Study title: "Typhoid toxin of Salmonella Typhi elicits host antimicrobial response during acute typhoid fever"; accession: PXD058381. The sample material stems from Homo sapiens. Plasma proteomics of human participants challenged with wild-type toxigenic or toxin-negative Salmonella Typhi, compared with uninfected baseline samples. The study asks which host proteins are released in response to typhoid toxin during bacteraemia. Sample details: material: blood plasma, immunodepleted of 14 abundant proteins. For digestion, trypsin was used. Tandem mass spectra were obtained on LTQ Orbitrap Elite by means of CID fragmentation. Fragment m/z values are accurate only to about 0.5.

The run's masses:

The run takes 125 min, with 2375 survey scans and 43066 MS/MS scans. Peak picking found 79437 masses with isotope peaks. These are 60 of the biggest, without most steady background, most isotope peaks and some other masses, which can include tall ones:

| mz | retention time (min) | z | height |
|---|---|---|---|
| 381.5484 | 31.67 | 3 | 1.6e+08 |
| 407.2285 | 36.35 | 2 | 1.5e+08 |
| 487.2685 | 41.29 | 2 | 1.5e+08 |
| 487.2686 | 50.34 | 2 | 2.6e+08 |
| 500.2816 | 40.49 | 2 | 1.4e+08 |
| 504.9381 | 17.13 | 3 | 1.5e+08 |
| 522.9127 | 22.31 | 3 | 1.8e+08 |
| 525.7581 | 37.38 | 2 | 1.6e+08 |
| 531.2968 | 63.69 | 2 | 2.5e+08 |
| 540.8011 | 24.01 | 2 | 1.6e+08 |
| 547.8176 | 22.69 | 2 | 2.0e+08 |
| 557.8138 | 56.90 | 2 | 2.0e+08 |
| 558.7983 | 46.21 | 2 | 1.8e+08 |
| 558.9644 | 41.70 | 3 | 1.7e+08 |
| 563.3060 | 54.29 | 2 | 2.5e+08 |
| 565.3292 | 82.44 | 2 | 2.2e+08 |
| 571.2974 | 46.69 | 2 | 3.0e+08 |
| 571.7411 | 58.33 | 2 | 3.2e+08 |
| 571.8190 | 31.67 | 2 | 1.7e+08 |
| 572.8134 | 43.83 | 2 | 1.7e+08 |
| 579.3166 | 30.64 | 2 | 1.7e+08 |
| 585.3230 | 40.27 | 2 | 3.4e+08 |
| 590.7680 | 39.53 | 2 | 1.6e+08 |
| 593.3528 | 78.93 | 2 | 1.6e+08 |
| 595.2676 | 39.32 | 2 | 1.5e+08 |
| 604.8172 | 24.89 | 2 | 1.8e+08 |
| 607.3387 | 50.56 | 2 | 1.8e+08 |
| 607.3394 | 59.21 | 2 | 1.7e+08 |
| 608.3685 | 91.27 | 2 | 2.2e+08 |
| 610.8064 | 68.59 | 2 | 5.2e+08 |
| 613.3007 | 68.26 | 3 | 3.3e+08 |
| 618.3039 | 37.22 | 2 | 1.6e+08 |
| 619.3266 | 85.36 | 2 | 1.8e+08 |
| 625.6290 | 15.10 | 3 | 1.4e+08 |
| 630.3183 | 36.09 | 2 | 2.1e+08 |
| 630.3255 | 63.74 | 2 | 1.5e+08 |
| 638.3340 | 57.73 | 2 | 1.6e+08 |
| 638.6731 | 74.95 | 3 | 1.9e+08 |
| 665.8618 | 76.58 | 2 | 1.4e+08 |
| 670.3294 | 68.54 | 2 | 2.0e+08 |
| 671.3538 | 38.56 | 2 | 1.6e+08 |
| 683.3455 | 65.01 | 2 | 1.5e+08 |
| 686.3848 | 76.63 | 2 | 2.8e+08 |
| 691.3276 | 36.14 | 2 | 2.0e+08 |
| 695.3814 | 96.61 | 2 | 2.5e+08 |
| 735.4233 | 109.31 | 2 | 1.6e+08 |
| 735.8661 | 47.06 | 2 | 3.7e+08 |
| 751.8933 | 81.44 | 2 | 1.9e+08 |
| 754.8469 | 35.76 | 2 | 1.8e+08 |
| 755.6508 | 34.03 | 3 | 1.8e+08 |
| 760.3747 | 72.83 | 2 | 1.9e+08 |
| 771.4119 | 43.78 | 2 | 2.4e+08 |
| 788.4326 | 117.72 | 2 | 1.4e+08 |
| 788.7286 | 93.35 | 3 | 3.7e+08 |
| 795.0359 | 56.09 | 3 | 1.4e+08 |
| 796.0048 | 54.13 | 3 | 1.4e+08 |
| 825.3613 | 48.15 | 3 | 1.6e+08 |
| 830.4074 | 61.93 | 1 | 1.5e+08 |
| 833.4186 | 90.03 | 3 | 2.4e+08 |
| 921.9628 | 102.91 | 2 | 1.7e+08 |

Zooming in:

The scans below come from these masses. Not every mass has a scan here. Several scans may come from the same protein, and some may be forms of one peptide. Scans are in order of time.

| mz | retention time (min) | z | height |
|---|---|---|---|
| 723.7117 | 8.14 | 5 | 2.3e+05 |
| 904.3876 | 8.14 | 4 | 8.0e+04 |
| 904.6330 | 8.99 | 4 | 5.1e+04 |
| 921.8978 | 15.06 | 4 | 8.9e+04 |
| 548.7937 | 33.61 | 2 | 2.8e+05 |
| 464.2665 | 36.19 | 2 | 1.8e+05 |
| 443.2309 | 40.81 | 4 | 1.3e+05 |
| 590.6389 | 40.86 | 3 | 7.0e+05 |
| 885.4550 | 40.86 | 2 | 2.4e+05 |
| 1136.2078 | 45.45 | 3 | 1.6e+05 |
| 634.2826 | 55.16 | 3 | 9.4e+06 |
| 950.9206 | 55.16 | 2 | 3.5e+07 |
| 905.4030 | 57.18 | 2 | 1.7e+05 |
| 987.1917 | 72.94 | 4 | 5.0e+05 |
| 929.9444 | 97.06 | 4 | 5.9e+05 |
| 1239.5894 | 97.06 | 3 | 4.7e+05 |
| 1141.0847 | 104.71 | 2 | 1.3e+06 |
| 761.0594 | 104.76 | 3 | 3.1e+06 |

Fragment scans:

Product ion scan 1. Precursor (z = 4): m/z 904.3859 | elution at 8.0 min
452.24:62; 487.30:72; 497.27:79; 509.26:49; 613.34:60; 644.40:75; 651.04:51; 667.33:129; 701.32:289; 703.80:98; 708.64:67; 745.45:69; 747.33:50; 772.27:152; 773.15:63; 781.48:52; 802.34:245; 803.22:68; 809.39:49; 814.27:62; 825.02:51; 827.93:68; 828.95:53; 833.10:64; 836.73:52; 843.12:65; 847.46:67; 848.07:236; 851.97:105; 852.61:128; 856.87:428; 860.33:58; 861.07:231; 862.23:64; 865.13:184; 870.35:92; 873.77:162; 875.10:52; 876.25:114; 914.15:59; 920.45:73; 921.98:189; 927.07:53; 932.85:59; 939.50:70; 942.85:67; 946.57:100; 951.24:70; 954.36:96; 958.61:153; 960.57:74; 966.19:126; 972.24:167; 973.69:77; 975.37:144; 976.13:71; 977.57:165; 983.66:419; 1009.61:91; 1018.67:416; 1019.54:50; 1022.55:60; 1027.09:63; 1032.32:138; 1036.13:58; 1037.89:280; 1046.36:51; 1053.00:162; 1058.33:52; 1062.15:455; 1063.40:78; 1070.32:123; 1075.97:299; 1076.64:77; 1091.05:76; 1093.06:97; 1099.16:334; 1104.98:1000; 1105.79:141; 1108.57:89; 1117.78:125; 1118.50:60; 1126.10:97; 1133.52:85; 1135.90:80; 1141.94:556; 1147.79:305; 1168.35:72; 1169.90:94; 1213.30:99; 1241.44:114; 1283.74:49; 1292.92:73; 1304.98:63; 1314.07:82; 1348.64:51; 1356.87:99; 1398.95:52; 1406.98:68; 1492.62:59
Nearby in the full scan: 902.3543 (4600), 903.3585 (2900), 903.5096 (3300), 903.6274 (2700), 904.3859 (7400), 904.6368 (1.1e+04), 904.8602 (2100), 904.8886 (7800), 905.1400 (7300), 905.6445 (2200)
Fragment assignments: 497.27 y4, 644.40 y5, 701.32 y6, 802.34 y7, 703.80 y14²⁺, 772.27 y15²⁺, 865.13 y17²⁺, 946.57 y18²⁺, 975.37 y19²⁺, 1018.67 y20²⁺, 1062.15 y21²⁺, 1126.10 y22²⁺, 1169.90 y23²⁺, 1213.30 y24²⁺, 1241.44 y25²⁺, 876.25 y27³⁺, 921.98 y28³⁺, 983.66 y30³⁺, 1037.89 y31³⁺, 1075.97 y32³⁺, 667.33 b6, 1046.36 b10, 1492.62 b15, 1356.87 b28²⁺, 1009.61 y20-H2O²⁺, 1104.98 b22²⁺ or y33³⁺, 1133.52 b11 or b23²⁺, 1147.79 y34³⁺ or b35³⁺, 803.22 y7 13C
Ranked matches:
  SSQSNYGQHGSGSSQSSGYGQHGSSSGQTTGFGQHR (0.99)
From: Filaggrin-2 (FLG2, Q5D862), a common contaminant

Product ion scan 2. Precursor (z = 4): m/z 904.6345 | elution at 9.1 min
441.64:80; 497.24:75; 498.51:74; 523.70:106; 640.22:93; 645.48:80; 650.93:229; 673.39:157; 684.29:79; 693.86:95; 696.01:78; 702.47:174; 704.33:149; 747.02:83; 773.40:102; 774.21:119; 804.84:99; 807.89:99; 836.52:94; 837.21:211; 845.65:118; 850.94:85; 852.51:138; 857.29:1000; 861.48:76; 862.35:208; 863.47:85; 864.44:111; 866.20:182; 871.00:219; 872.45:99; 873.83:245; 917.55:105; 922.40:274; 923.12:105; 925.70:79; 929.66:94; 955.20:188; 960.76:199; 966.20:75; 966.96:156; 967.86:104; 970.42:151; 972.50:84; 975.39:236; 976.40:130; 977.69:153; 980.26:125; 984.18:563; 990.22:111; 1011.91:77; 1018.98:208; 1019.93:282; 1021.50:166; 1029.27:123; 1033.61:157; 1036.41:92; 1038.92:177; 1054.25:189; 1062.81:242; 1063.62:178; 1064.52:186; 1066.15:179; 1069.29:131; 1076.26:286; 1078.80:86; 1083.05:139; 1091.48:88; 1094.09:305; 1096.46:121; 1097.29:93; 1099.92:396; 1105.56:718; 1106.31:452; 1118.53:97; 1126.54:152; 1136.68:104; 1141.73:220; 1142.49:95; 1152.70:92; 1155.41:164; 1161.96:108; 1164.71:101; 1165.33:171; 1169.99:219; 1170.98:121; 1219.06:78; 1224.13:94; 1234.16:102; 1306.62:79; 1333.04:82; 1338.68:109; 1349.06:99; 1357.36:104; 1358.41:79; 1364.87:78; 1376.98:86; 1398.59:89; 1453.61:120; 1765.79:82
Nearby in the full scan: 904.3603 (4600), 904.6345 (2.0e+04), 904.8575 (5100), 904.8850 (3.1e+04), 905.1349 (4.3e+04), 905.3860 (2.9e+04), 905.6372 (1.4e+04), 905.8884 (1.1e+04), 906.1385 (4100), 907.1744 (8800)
Against scan 1, this peptide measures about 0.99 Da heavier. Shared peaks include that scan's y19²⁺, y20²⁺, y22²⁺ and y23²⁺.
Fragment assignments: 645.48 y5, 702.47 y6, 975.39 y19²⁺, 1018.98 y20²⁺, 1062.81 y21²⁺, 1126.54 y22²⁺, 1169.99 y23²⁺, 857.29 y26³⁺, 984.18 y30³⁺, 852.51 b8, 523.70 b10²⁺, 747.02 b15²⁺, 1036.41 b21²⁺, 684.29 y6-H2O, 862.35 b18²⁺ or b27³⁺
Ranked matches:
  SSQSNYGQHGSGSSQSSGYGQHGSSSGQTTGFGQ(+0.98)HR (0.70)
  SSQSNYGQHGSGSSQSSGYGQHGSSSGQ(+0.98)TTGFGQHR (0.15)
From: Filaggrin-2 (FLG2, Q5D862), a common contaminant

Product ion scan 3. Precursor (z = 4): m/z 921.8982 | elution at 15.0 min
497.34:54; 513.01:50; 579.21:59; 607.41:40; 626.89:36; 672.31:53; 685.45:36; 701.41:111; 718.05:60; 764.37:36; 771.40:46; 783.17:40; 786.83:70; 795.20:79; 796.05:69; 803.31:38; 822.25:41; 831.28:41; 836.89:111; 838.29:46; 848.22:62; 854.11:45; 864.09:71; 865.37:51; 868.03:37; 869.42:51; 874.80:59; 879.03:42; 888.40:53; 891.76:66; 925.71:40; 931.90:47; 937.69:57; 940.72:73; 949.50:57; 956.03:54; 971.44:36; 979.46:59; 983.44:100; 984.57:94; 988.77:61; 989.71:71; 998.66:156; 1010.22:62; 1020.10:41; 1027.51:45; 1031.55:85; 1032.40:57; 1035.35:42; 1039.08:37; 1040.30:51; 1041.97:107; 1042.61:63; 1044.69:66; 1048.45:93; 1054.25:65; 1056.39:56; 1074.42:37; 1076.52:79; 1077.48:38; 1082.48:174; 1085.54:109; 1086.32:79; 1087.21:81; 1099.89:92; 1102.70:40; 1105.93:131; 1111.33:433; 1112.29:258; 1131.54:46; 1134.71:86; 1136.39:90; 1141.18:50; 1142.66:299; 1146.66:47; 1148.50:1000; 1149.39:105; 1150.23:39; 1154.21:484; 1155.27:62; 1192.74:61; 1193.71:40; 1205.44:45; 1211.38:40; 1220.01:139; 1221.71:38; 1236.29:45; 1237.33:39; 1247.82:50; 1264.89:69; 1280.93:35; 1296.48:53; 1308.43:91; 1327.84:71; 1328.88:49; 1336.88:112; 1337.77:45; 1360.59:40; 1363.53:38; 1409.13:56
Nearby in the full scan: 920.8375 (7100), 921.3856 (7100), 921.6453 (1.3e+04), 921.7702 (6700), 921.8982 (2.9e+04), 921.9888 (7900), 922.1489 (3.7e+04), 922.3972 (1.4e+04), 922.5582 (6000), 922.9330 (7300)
Fragment assignments: 497.34 y4, 701.41 y6, 949.50 y8, 1134.71 y10, 1221.71 y11, 998.66 y19²⁺, 1041.97 y20²⁺, 1085.54 y21²⁺, 1336.88 y27²⁺, 1111.33 y33³⁺, 1154.21 y34³⁺, 1048.45 b21²⁺, 1148.50 y34-H2O³⁺, 1082.48 y32³⁺ or b33³⁺, 1308.43 y12 or y26²⁺
Ranked matches:
  SHQSSYGQHGSGSSQSSGYGQ(+0.98)HGSSSGQTFGFGQHR (0.40)
  SHQSSYGQHGSGSSQSSGYGQHGSSSGQTFGFGQHR picked at isotope +1 (0.40)
From: Filaggrin-2 (FLG2, Q5D862), a common contaminant, if the peptide is right

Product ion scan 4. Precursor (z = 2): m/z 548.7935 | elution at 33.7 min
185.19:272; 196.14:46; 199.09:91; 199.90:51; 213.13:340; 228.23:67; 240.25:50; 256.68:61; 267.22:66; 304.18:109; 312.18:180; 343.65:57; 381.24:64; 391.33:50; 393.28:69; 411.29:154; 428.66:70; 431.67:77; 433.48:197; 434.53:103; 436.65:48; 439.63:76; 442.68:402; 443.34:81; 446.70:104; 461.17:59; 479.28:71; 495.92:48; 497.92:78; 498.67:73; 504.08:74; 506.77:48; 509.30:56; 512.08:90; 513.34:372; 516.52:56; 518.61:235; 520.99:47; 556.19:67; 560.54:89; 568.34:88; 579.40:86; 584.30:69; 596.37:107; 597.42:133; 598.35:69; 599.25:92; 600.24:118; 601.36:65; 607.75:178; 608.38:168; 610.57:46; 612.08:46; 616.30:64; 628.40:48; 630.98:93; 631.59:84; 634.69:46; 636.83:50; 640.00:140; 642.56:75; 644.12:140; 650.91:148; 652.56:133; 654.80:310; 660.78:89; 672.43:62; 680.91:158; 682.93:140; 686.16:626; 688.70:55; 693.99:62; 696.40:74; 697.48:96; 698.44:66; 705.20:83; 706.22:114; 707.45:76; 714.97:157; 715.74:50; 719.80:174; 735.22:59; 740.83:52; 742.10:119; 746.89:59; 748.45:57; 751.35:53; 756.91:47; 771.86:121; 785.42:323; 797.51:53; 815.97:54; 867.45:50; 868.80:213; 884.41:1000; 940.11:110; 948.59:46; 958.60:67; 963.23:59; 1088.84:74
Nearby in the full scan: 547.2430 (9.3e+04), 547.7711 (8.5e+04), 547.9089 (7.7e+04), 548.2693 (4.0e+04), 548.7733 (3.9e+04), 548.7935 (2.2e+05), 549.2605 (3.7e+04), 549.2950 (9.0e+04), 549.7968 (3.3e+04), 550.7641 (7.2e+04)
Fragment assignments: 599.25 y4, 686.16 y5, 343.65 y5²⁺, 785.42 y6, 884.41 y7, 442.68 y7²⁺, 213.13 b2, 312.18 b3, 411.29 b4, 867.45 y7-NH3, 185.19 a2
Ranked matches:
  VIVVSM(+15.99)NYR (0.90)
From: Cholinesterase (BCHE, P06276)

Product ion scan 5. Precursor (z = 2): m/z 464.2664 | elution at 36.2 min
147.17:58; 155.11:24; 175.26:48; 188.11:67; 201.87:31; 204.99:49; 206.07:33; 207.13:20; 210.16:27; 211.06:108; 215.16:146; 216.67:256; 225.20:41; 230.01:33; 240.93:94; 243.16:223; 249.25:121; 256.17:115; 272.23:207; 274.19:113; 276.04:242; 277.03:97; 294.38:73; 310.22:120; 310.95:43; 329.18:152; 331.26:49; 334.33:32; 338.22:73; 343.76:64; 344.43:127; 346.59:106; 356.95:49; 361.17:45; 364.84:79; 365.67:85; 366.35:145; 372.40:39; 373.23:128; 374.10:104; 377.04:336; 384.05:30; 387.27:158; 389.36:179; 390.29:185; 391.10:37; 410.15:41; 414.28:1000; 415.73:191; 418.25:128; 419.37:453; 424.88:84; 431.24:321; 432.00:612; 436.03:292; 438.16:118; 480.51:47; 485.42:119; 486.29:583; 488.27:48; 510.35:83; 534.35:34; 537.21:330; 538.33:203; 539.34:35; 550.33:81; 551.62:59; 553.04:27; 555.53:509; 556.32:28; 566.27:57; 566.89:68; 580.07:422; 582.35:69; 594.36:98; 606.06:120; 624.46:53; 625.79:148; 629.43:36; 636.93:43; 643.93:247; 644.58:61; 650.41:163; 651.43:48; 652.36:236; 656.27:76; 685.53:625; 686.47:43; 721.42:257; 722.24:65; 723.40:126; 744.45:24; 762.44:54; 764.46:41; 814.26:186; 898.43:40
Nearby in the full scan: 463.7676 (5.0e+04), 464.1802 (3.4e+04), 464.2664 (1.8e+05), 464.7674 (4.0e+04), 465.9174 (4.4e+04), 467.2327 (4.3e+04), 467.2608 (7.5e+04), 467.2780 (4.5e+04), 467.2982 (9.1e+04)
Fragment assignments: 175.26 y1, 272.23 y2, 373.23 y3, 486.29 y4, 685.53 y6, 243.16 b2, 555.53 b5, 656.27 b6, 225.20 b2-H2O, 215.16 a2, 686.47 y6 13C
Ranked matches:
  LEAQLTPR (0.99)
From: Heparin cofactor 2 (SERPIND1, P05546)

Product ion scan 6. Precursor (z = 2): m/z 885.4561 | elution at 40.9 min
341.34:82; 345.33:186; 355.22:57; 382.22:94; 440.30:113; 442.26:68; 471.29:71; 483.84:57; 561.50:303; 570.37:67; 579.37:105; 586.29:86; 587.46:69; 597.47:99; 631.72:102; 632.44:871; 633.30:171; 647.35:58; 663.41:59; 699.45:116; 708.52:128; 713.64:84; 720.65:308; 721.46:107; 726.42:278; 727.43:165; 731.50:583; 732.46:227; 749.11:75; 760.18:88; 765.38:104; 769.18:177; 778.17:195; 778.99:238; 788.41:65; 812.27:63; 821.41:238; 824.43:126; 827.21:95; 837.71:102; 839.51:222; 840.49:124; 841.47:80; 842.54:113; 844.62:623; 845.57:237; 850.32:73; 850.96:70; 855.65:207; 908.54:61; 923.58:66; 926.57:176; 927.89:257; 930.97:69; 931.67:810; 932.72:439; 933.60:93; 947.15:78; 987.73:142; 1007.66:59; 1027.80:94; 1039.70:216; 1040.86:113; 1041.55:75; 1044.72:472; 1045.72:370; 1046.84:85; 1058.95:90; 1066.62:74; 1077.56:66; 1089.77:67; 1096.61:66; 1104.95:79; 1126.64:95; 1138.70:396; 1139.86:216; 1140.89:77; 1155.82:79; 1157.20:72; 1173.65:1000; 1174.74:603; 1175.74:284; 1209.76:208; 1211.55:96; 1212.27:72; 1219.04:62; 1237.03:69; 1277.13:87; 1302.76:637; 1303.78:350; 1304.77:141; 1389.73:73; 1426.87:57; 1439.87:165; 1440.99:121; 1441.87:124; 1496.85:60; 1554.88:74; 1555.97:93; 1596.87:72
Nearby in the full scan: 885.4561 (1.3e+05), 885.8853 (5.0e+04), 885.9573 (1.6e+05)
Fragment assignments: 345.33 y3, 561.50 y5, 632.44 y6, 731.50 y7, 844.62 y8, 931.67 y9, 1044.72 y10, 1173.65 y11, 1302.76 y12, 1439.87 y13, 720.65 y13²⁺, 1554.88 y14, 778.17 y14²⁺, 597.47 b5, 726.42 b6, 839.51 b7, 926.57 b8, 1039.70 b9, 1138.70 b10, 1209.76 b11, 1496.85 b14, 1155.82 y11-H2O, 579.37 b5-H2O, 821.41 b7-H2O, 908.54 b8-H2O, 440.30 a4, 713.64 b13²⁺ or y7-H2O, 633.30 y6 13C, 727.43 b6 13C, 732.46 y7 13C, 840.49 b7 13C, 845.57 y8 13C, 932.72 y9 13C, 1040.86 b9 13C, 1045.72 y10 13C, 1139.86 b10 13C, 1174.74 y11 13C, 1303.78 y12 13C, 1440.99 y13 13C
Ranked matches:
  SKDHEELSLVASEAVR (0.99)
From: Carboxypeptidase B2 (CPB2, Q96IY4)

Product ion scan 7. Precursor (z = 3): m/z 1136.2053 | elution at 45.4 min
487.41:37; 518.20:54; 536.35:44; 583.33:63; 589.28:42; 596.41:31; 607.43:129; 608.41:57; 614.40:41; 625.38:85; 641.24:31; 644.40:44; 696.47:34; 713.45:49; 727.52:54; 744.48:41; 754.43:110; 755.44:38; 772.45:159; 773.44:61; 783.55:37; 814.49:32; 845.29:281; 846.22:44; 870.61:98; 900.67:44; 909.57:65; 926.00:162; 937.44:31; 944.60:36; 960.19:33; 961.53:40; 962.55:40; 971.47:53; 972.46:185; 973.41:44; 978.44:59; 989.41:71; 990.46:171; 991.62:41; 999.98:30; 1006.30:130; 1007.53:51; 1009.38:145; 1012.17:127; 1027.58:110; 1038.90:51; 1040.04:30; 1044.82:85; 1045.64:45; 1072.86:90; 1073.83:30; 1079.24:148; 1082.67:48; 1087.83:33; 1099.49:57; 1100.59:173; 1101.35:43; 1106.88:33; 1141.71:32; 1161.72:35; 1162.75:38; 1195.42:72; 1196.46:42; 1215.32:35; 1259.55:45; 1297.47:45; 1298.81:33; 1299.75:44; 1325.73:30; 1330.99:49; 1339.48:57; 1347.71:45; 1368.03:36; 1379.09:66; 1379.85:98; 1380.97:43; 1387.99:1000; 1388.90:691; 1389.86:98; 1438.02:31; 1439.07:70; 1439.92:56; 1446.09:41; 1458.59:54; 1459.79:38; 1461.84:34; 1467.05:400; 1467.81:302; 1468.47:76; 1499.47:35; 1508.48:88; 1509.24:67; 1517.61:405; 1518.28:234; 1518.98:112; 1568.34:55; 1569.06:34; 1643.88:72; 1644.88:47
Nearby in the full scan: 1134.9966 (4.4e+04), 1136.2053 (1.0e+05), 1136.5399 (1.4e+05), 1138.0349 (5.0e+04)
Fragment assignments: 487.41 y4, 713.45 y6, 814.49 y7, 961.53 y8, 1161.72 y10, 845.29 y14²⁺, 909.57 y15²⁺, 1009.38 y17²⁺, 1044.82 y18²⁺, 1259.55 y21²⁺, 1387.99 y23²⁺, 926.00 y23³⁺, 1467.05 y25²⁺, 1517.61 y26²⁺, 1012.17 y26³⁺, 1079.24 y28³⁺, 1347.71 b24²⁺, 1568.34 b28²⁺, 1006.30 y26-H2O³⁺
Ranked matches:
  ATTVTGTPC(+57.02)QDWAAQ(+0.98)EPHRHSIFTPETNPR (0.45)
  ATTVTGTPC(+57.02)Q(+0.98)DWAAQEPHRHSIFTPETNPR (0.30)
From: Plasminogen (PLG, P00747), if the peptide is right

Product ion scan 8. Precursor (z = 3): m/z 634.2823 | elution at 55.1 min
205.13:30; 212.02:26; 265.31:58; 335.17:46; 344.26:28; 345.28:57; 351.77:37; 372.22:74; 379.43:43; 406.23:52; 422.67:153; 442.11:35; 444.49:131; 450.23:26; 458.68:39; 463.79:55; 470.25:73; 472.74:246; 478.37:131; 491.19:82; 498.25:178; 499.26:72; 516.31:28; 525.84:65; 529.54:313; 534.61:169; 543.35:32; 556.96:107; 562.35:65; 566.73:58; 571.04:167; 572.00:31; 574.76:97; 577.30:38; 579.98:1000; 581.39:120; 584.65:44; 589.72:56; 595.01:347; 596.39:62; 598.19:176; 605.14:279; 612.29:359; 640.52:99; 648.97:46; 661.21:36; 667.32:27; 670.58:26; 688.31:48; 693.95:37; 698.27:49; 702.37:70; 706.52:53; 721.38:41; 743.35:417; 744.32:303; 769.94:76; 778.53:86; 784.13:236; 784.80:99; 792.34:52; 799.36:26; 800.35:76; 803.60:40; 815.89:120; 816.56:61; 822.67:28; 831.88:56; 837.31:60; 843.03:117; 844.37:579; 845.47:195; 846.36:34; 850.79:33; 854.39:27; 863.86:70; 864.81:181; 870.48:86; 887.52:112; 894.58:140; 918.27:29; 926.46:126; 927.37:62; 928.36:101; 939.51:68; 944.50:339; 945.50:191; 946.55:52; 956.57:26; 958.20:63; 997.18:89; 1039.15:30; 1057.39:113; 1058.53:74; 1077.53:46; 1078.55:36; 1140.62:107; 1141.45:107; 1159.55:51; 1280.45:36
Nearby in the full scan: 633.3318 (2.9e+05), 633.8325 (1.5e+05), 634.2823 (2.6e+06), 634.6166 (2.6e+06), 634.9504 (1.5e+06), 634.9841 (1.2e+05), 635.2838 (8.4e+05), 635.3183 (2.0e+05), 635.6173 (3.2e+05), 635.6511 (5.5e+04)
Fragment assignments: 335.17 y2, 498.25 y3, 612.29 y4, 743.35 y5, 372.22 y5²⁺, 844.37 y6, 422.67 y6²⁺, 543.35 y9²⁺, 648.97 y11²⁺, 605.14 b5, 887.52 b8, 444.49 b8²⁺, 944.50 b9, 472.74 b9²⁺, 1057.39 b10, 529.54 b10²⁺, 579.98 b11²⁺, 784.13 b14²⁺, 863.86 b15²⁺, 778.53 y13-H2O²⁺, 843.03 y14-H2O²⁺, 799.36 b7-NH3, 926.46 b9-H2O, 571.04 b11-H2O²⁺, 499.26 y3 13C, 845.47 y6 13C, 945.50 b9 13C, 1058.53 b10 13C
Ranked matches:
  TPENYPNAGLTMNYC(+57.02)R (0.99)
From: Plasminogen (PLG, P00747)

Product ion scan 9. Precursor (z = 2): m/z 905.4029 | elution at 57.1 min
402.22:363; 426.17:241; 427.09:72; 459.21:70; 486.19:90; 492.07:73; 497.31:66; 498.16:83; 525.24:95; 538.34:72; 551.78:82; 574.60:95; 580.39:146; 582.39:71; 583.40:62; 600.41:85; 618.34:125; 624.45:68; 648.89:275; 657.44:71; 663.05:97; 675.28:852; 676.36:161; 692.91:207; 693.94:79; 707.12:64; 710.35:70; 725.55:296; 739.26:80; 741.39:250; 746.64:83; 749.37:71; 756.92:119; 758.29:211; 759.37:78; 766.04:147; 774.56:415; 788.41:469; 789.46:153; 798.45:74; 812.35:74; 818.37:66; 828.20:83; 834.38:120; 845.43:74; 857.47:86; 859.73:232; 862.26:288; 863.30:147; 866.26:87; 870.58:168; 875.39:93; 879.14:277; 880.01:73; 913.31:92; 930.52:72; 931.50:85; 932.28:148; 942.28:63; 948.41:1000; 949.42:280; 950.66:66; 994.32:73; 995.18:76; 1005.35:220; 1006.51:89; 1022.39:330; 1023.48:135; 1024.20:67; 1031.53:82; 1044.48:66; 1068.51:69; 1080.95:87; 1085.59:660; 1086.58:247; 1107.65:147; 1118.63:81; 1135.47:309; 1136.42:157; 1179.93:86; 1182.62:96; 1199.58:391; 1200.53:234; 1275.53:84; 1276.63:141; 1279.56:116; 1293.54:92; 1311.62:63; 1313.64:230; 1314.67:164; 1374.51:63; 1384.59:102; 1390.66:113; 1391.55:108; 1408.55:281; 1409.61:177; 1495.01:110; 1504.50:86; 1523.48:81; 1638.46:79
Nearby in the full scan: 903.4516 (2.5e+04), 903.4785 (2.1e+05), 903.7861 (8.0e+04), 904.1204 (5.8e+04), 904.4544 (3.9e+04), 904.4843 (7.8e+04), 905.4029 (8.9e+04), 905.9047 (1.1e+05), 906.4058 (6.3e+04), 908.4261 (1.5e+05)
Fragment assignments: 402.22 y3, 618.34 y5, 675.28 y6, 788.41 y7, 948.41 y8, 1085.59 y9, 1199.58 y10, 600.41 y10²⁺, 1313.64 y11, 1384.59 y12, 692.91 y12²⁺, 774.56 y13²⁺, 426.17 b3, 497.31 b4, 862.26 b7, 1022.39 b8, 1135.47 b9, 1293.54 b11, 1408.55 b12, 818.37 b14²⁺, 930.52 y8-H2O, 1068.51 y9-NH3, 845.43 b7-NH3, 1005.35 b8-NH3, 1275.53 b11-H2O, 834.38 a7, 994.32 a8, 427.09 b3 13C, 676.36 y6 13C, 789.46 y7 13C, 863.30 b7 13C, 949.42 y8 13C, 1006.51 b8-NH3 13C, 1023.48 b8 13C, 1086.58 y9 13C, 1136.42 b9 13C, 1200.53 y10 13C, 1314.67 y11 13C, 1409.61 b12 13C
Ranked matches:
  (+27.99)-SFYANNHC(+57.02)IGTDLNR (0.65)
  S(+27.99)FYANNHC(+57.02)IGTDLNR (0.20)
From: Carboxypeptidase B2 (CPB2, Q96IY4)

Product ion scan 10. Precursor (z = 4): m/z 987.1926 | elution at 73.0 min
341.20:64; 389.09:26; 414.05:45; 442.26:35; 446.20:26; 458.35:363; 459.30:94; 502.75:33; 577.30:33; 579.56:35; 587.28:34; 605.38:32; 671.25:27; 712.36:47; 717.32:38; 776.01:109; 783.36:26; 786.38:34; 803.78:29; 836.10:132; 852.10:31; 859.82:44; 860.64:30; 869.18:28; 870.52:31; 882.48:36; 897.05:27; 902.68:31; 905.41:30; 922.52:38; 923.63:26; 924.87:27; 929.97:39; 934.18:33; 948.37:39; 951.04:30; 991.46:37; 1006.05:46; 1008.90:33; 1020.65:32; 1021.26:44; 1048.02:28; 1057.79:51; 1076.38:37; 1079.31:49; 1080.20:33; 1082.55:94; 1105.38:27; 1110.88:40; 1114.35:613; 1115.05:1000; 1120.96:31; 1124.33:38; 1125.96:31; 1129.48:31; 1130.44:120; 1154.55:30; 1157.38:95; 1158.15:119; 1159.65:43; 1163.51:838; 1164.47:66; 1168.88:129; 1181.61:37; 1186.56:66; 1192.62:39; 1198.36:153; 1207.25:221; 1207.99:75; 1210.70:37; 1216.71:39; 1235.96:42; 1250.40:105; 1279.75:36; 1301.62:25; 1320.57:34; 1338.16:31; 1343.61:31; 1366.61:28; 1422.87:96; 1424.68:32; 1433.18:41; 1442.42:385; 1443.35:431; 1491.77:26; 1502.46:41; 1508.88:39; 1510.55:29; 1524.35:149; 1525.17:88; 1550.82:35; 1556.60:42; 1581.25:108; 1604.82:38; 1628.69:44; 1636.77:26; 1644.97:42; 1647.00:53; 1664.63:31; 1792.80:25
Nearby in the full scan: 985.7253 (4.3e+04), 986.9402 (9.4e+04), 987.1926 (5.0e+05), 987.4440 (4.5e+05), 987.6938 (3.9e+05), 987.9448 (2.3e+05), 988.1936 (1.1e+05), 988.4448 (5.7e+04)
Fragment assignments: 458.35 y4, 922.52 y8, 1082.55 y9, 1422.87 y12, 1550.82 y13, 776.01 y13²⁺, 1114.35 y29³⁺, 1168.88 y30³⁺, 442.26 b4, 605.38 b5, 1198.36 b21²⁺, 1163.51 b30³⁺, 1792.80 b31²⁺, 587.28 b5-H2O, 1157.38 b30-H2O³⁺, 836.10 b22-H2O³⁺ or b22-NH3³⁺, 459.30 y4 13C, 923.63 y8 13C
Ranked matches:
  TPENYPNAGLTMNYC(+57.02)RNPDADKGPWC(+57.02)FTTDPSVR picked at isotope +1 (0.60)
  TPENYPNAGLTMNYC(+57.02)RN(+0.98)PDADKGPWC(+57.02)FTTDPSVR (0.10)
  TPENYPNAGLTMN(+0.98)YC(+57.02)RNPDADKGPWC(+57.02)FTTDPSVR (0.10)
  TPENYPN(+0.98)AGLTMNYC(+57.02)RNPDADKGPWC(+57.02)FTTDPSVR (0.05)
From: Plasminogen (PLG, P00747)

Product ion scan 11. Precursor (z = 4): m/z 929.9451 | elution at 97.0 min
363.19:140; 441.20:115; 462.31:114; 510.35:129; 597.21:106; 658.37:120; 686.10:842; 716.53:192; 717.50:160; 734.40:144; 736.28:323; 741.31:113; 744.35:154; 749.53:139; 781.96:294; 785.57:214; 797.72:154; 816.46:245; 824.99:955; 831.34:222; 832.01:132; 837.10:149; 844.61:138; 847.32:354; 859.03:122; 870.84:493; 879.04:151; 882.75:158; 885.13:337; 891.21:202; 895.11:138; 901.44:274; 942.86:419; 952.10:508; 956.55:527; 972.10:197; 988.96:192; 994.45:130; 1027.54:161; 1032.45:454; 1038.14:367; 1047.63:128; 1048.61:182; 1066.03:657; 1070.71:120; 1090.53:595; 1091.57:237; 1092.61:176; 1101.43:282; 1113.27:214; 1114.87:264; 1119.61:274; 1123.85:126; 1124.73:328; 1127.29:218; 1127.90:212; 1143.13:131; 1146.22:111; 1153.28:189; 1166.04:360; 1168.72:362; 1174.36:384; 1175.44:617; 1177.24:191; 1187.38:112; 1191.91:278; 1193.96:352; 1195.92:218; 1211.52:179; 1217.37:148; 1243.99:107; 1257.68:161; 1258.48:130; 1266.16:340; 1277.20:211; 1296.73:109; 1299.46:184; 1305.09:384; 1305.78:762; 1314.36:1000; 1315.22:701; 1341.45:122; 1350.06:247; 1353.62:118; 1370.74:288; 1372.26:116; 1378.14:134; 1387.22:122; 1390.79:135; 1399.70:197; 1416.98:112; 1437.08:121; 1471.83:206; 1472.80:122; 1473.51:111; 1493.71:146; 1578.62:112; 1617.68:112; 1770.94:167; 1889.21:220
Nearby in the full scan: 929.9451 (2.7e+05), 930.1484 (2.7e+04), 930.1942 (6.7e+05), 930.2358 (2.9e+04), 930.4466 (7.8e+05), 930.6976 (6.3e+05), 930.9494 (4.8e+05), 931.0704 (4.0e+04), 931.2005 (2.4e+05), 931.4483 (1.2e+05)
Fragment assignments: 1370.74 y12, 686.10 y12²⁺, 1471.83 y13, 736.28 y13²⁺, 956.55 y17²⁺, 1168.72 y21²⁺, 1217.37 y22²⁺, 1314.36 y24²⁺, 1350.06 y25²⁺, 734.40 b7, 510.35 b10²⁺, 1090.53 b11, 1187.38 b12, 847.32 b17²⁺, 952.10 b19²⁺, 1123.85 b22²⁺, 1174.36 b23²⁺, 1091.57 b11 13C, 1472.80 y13 13C
Ranked matches:
  KC(+57.02)SGTEASVVAPPPVVLLPDVETPSEEDC(+57.02)MFGNGK (0.90)
From: Plasminogen (PLG, P00747)

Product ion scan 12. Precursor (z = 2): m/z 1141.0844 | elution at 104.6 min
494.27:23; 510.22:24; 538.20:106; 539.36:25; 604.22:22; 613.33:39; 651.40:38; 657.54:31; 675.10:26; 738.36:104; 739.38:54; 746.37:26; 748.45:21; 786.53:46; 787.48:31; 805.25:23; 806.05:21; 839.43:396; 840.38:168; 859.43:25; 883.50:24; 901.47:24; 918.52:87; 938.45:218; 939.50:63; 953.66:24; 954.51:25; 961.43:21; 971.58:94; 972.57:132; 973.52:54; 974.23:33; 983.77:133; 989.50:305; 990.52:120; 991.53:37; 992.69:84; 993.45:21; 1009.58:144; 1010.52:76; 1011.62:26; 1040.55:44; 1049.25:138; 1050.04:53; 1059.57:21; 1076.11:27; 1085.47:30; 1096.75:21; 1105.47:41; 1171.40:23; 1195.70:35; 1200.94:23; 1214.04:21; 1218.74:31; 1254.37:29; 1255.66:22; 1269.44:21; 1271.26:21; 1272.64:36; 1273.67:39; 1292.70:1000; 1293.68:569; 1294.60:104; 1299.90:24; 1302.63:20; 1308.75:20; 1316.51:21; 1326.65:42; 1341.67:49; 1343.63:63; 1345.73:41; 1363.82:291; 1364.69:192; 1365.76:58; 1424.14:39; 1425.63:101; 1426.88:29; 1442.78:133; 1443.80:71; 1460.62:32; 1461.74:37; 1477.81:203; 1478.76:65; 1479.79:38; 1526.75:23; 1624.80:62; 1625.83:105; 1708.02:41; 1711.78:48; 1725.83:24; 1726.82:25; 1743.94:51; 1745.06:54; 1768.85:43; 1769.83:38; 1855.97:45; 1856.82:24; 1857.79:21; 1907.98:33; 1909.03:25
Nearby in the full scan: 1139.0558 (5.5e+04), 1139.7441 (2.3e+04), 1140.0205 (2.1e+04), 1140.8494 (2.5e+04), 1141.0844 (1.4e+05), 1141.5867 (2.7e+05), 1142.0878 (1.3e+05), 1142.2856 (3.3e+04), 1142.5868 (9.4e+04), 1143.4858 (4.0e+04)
Fragment assignments: 538.20 y4, 651.40 y5, 738.36 y6, 839.43 y7, 938.45 y8, 1009.58 y9, 1195.70 y10, 1292.70 y11, 1363.82 y12, 1477.81 y13, 1624.80 y14, 1711.78 y15, 1768.85 y16, 1855.97 y17, 992.69 y18²⁺, 1049.25 y19²⁺, 918.52 b9, 989.50 b10, 1272.64 b12, 1343.63 b13, 1442.78 b14, 1743.94 b17, 1345.73 y12-H2O, 983.77 y18-H2O²⁺, 786.53 b8-H2O, 901.47 b9-NH3, 971.58 b10-H2O, 972.57 b10-NH3, 1255.66 b12-NH3, 1326.65 b13-NH3, 1425.63 b14-NH3, 1526.75 b15-NH3, 539.36 y4 13C, 840.38 y7 13C, 939.50 y8 13C, 973.52 b10-NH3 13C, 990.52 b10 13C, 1010.52 y9 13C, 1293.68 y11 13C, 1364.69 y12 13C, 1443.80 b14 13C, 1478.76 y13 13C, 1745.06 b17 13C, 1769.83 y16 13C, 1856.82 y17 13C
Ranked matches:
  AILQSGSFNAPWAVTSLYEAR (0.99)
From: Cholinesterase (BCHE, P06276)

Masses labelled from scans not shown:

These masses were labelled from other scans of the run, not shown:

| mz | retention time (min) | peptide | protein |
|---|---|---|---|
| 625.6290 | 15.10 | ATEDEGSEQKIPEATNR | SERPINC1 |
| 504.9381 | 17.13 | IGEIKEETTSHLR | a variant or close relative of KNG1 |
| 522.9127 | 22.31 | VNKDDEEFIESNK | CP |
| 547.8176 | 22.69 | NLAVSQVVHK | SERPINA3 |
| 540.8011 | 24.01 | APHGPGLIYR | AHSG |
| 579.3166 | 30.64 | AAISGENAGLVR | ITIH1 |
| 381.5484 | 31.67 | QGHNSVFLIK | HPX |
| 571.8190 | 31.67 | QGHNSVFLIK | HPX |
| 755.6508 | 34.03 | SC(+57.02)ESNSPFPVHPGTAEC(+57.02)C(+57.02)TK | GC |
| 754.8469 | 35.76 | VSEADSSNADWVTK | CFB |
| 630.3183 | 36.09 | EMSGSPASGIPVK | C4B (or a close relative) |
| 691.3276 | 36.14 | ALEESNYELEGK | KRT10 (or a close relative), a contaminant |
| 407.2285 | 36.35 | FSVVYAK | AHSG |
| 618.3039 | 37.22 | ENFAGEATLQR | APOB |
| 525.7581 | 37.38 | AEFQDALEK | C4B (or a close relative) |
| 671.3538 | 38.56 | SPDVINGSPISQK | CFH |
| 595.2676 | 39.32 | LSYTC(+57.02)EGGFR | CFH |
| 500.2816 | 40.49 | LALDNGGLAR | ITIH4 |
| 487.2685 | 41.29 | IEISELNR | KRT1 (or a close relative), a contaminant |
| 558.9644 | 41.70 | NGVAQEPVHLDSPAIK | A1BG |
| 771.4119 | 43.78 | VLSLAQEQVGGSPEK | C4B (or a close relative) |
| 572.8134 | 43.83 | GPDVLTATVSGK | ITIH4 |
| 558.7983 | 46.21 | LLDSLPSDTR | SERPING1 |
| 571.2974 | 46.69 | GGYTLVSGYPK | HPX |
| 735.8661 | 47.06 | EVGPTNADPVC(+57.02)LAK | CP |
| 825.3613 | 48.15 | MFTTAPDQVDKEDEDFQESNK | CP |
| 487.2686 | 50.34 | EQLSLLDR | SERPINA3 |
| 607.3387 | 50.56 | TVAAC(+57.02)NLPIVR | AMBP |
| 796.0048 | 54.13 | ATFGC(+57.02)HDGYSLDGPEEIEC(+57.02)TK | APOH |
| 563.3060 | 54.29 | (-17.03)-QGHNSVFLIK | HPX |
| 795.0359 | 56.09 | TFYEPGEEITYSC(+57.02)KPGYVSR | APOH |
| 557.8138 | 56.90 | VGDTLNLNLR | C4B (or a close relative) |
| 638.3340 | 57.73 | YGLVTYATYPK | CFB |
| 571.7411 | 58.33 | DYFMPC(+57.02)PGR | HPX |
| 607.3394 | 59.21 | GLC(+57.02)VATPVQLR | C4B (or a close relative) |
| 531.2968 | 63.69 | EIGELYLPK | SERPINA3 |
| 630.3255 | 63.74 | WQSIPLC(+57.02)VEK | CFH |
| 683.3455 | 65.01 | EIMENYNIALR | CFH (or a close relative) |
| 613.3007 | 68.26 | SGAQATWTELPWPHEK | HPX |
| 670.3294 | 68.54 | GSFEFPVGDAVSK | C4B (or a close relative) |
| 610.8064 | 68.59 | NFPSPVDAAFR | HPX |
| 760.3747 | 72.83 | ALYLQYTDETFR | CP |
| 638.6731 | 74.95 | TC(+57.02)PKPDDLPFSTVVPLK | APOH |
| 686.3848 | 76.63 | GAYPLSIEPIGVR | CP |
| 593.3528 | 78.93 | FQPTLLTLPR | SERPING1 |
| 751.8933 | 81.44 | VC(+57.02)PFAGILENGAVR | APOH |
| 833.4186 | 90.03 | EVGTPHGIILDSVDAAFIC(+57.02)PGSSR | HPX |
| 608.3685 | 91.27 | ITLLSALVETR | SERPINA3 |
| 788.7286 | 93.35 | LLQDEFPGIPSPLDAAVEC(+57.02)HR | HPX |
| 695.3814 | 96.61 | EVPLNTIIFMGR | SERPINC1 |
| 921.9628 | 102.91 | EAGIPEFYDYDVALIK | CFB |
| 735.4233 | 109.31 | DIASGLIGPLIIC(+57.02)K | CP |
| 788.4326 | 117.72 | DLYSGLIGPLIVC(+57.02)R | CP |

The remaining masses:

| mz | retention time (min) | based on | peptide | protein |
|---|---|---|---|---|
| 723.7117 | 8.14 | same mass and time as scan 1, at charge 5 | SSQSNYGQHGSGSSQSSGYGQHGSSSGQTTGFGQHR | FLG2, a contaminant |
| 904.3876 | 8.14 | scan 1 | SSQSNYGQHGSGSSQSSGYGQHGSSSGQTTGFGQHR | FLG2, a contaminant |
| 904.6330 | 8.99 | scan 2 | SSQSNYGQHGSGSSQSSGYGQHGSSSGQTTGFGQ(+0.98)HR (site uncertain) | FLG2, a contaminant |
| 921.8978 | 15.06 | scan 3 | SHQSSYGQHGSGSSQSSGYGQ(+0.98)HGSSSGQTFGFGQHR (only a guess) | FLG2, a contaminant, if the peptide is right |
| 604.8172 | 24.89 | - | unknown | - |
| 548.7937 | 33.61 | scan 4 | VIVVSM(+15.99)NYR | BCHE |
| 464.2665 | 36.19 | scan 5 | LEAQLTPR | SERPIND1 |
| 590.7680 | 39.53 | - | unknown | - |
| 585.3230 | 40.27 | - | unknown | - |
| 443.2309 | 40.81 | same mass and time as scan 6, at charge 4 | SKDHEELSLVASEAVR | CPB2 |
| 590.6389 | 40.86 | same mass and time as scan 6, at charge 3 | SKDHEELSLVASEAVR | CPB2 |
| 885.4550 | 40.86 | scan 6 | SKDHEELSLVASEAVR | CPB2 |
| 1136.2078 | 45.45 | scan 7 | ATTVTGTPC(+57.02)QDWAAQ(+0.98)EPHRHSIFTPETNPR (only a guess) | PLG, if the peptide is right |
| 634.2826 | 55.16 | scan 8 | TPENYPNAGLTMNYC(+57.02)R | PLG |
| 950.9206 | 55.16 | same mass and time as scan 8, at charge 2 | TPENYPNAGLTMNYC(+57.02)R | PLG |
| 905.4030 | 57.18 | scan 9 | (+27.99)-SFYANNHC(+57.02)IGTDLNR (site uncertain) | CPB2 |
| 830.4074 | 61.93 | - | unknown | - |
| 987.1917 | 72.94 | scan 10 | TPENYPNAGLTMNYC(+57.02)RNPDADKGPWC(+57.02)FTTDPSVR picked at isotope +1 (modification uncertain) | PLG |
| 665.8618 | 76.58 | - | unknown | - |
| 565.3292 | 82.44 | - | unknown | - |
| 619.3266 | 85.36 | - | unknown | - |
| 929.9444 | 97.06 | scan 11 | KC(+57.02)SGTEASVVAPPPVVLLPDVETPSEEDC(+57.02)MFGNGK | PLG |
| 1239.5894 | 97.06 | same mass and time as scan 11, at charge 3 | KC(+57.02)SGTEASVVAPPPVVLLPDVETPSEEDC(+57.02)MFGNGK | PLG |
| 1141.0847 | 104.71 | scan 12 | AILQSGSFNAPWAVTSLYEAR | BCHE |
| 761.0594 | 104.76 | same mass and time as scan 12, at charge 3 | AILQSGSFNAPWAVTSLYEAR | BCHE |

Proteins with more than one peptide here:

- Scans 4 and 12: 2 peptides of Cholinesterase (BCHE, P06276). These scans cover residues 167-175 and 248-268 of its 602 residues.
- Scans 6 and 9: 2 peptides of Carboxypeptidase B2 (CPB2, Q96IY4). These scans cover residues 243-257 and 327-342 of its 423 residues.
- Scans 8, 10 and 11: 3 peptides of Plasminogen (PLG, P00747). These scans cover residues 412-445 and 453-487 of its 810 residues. Scan 7 may belong here too.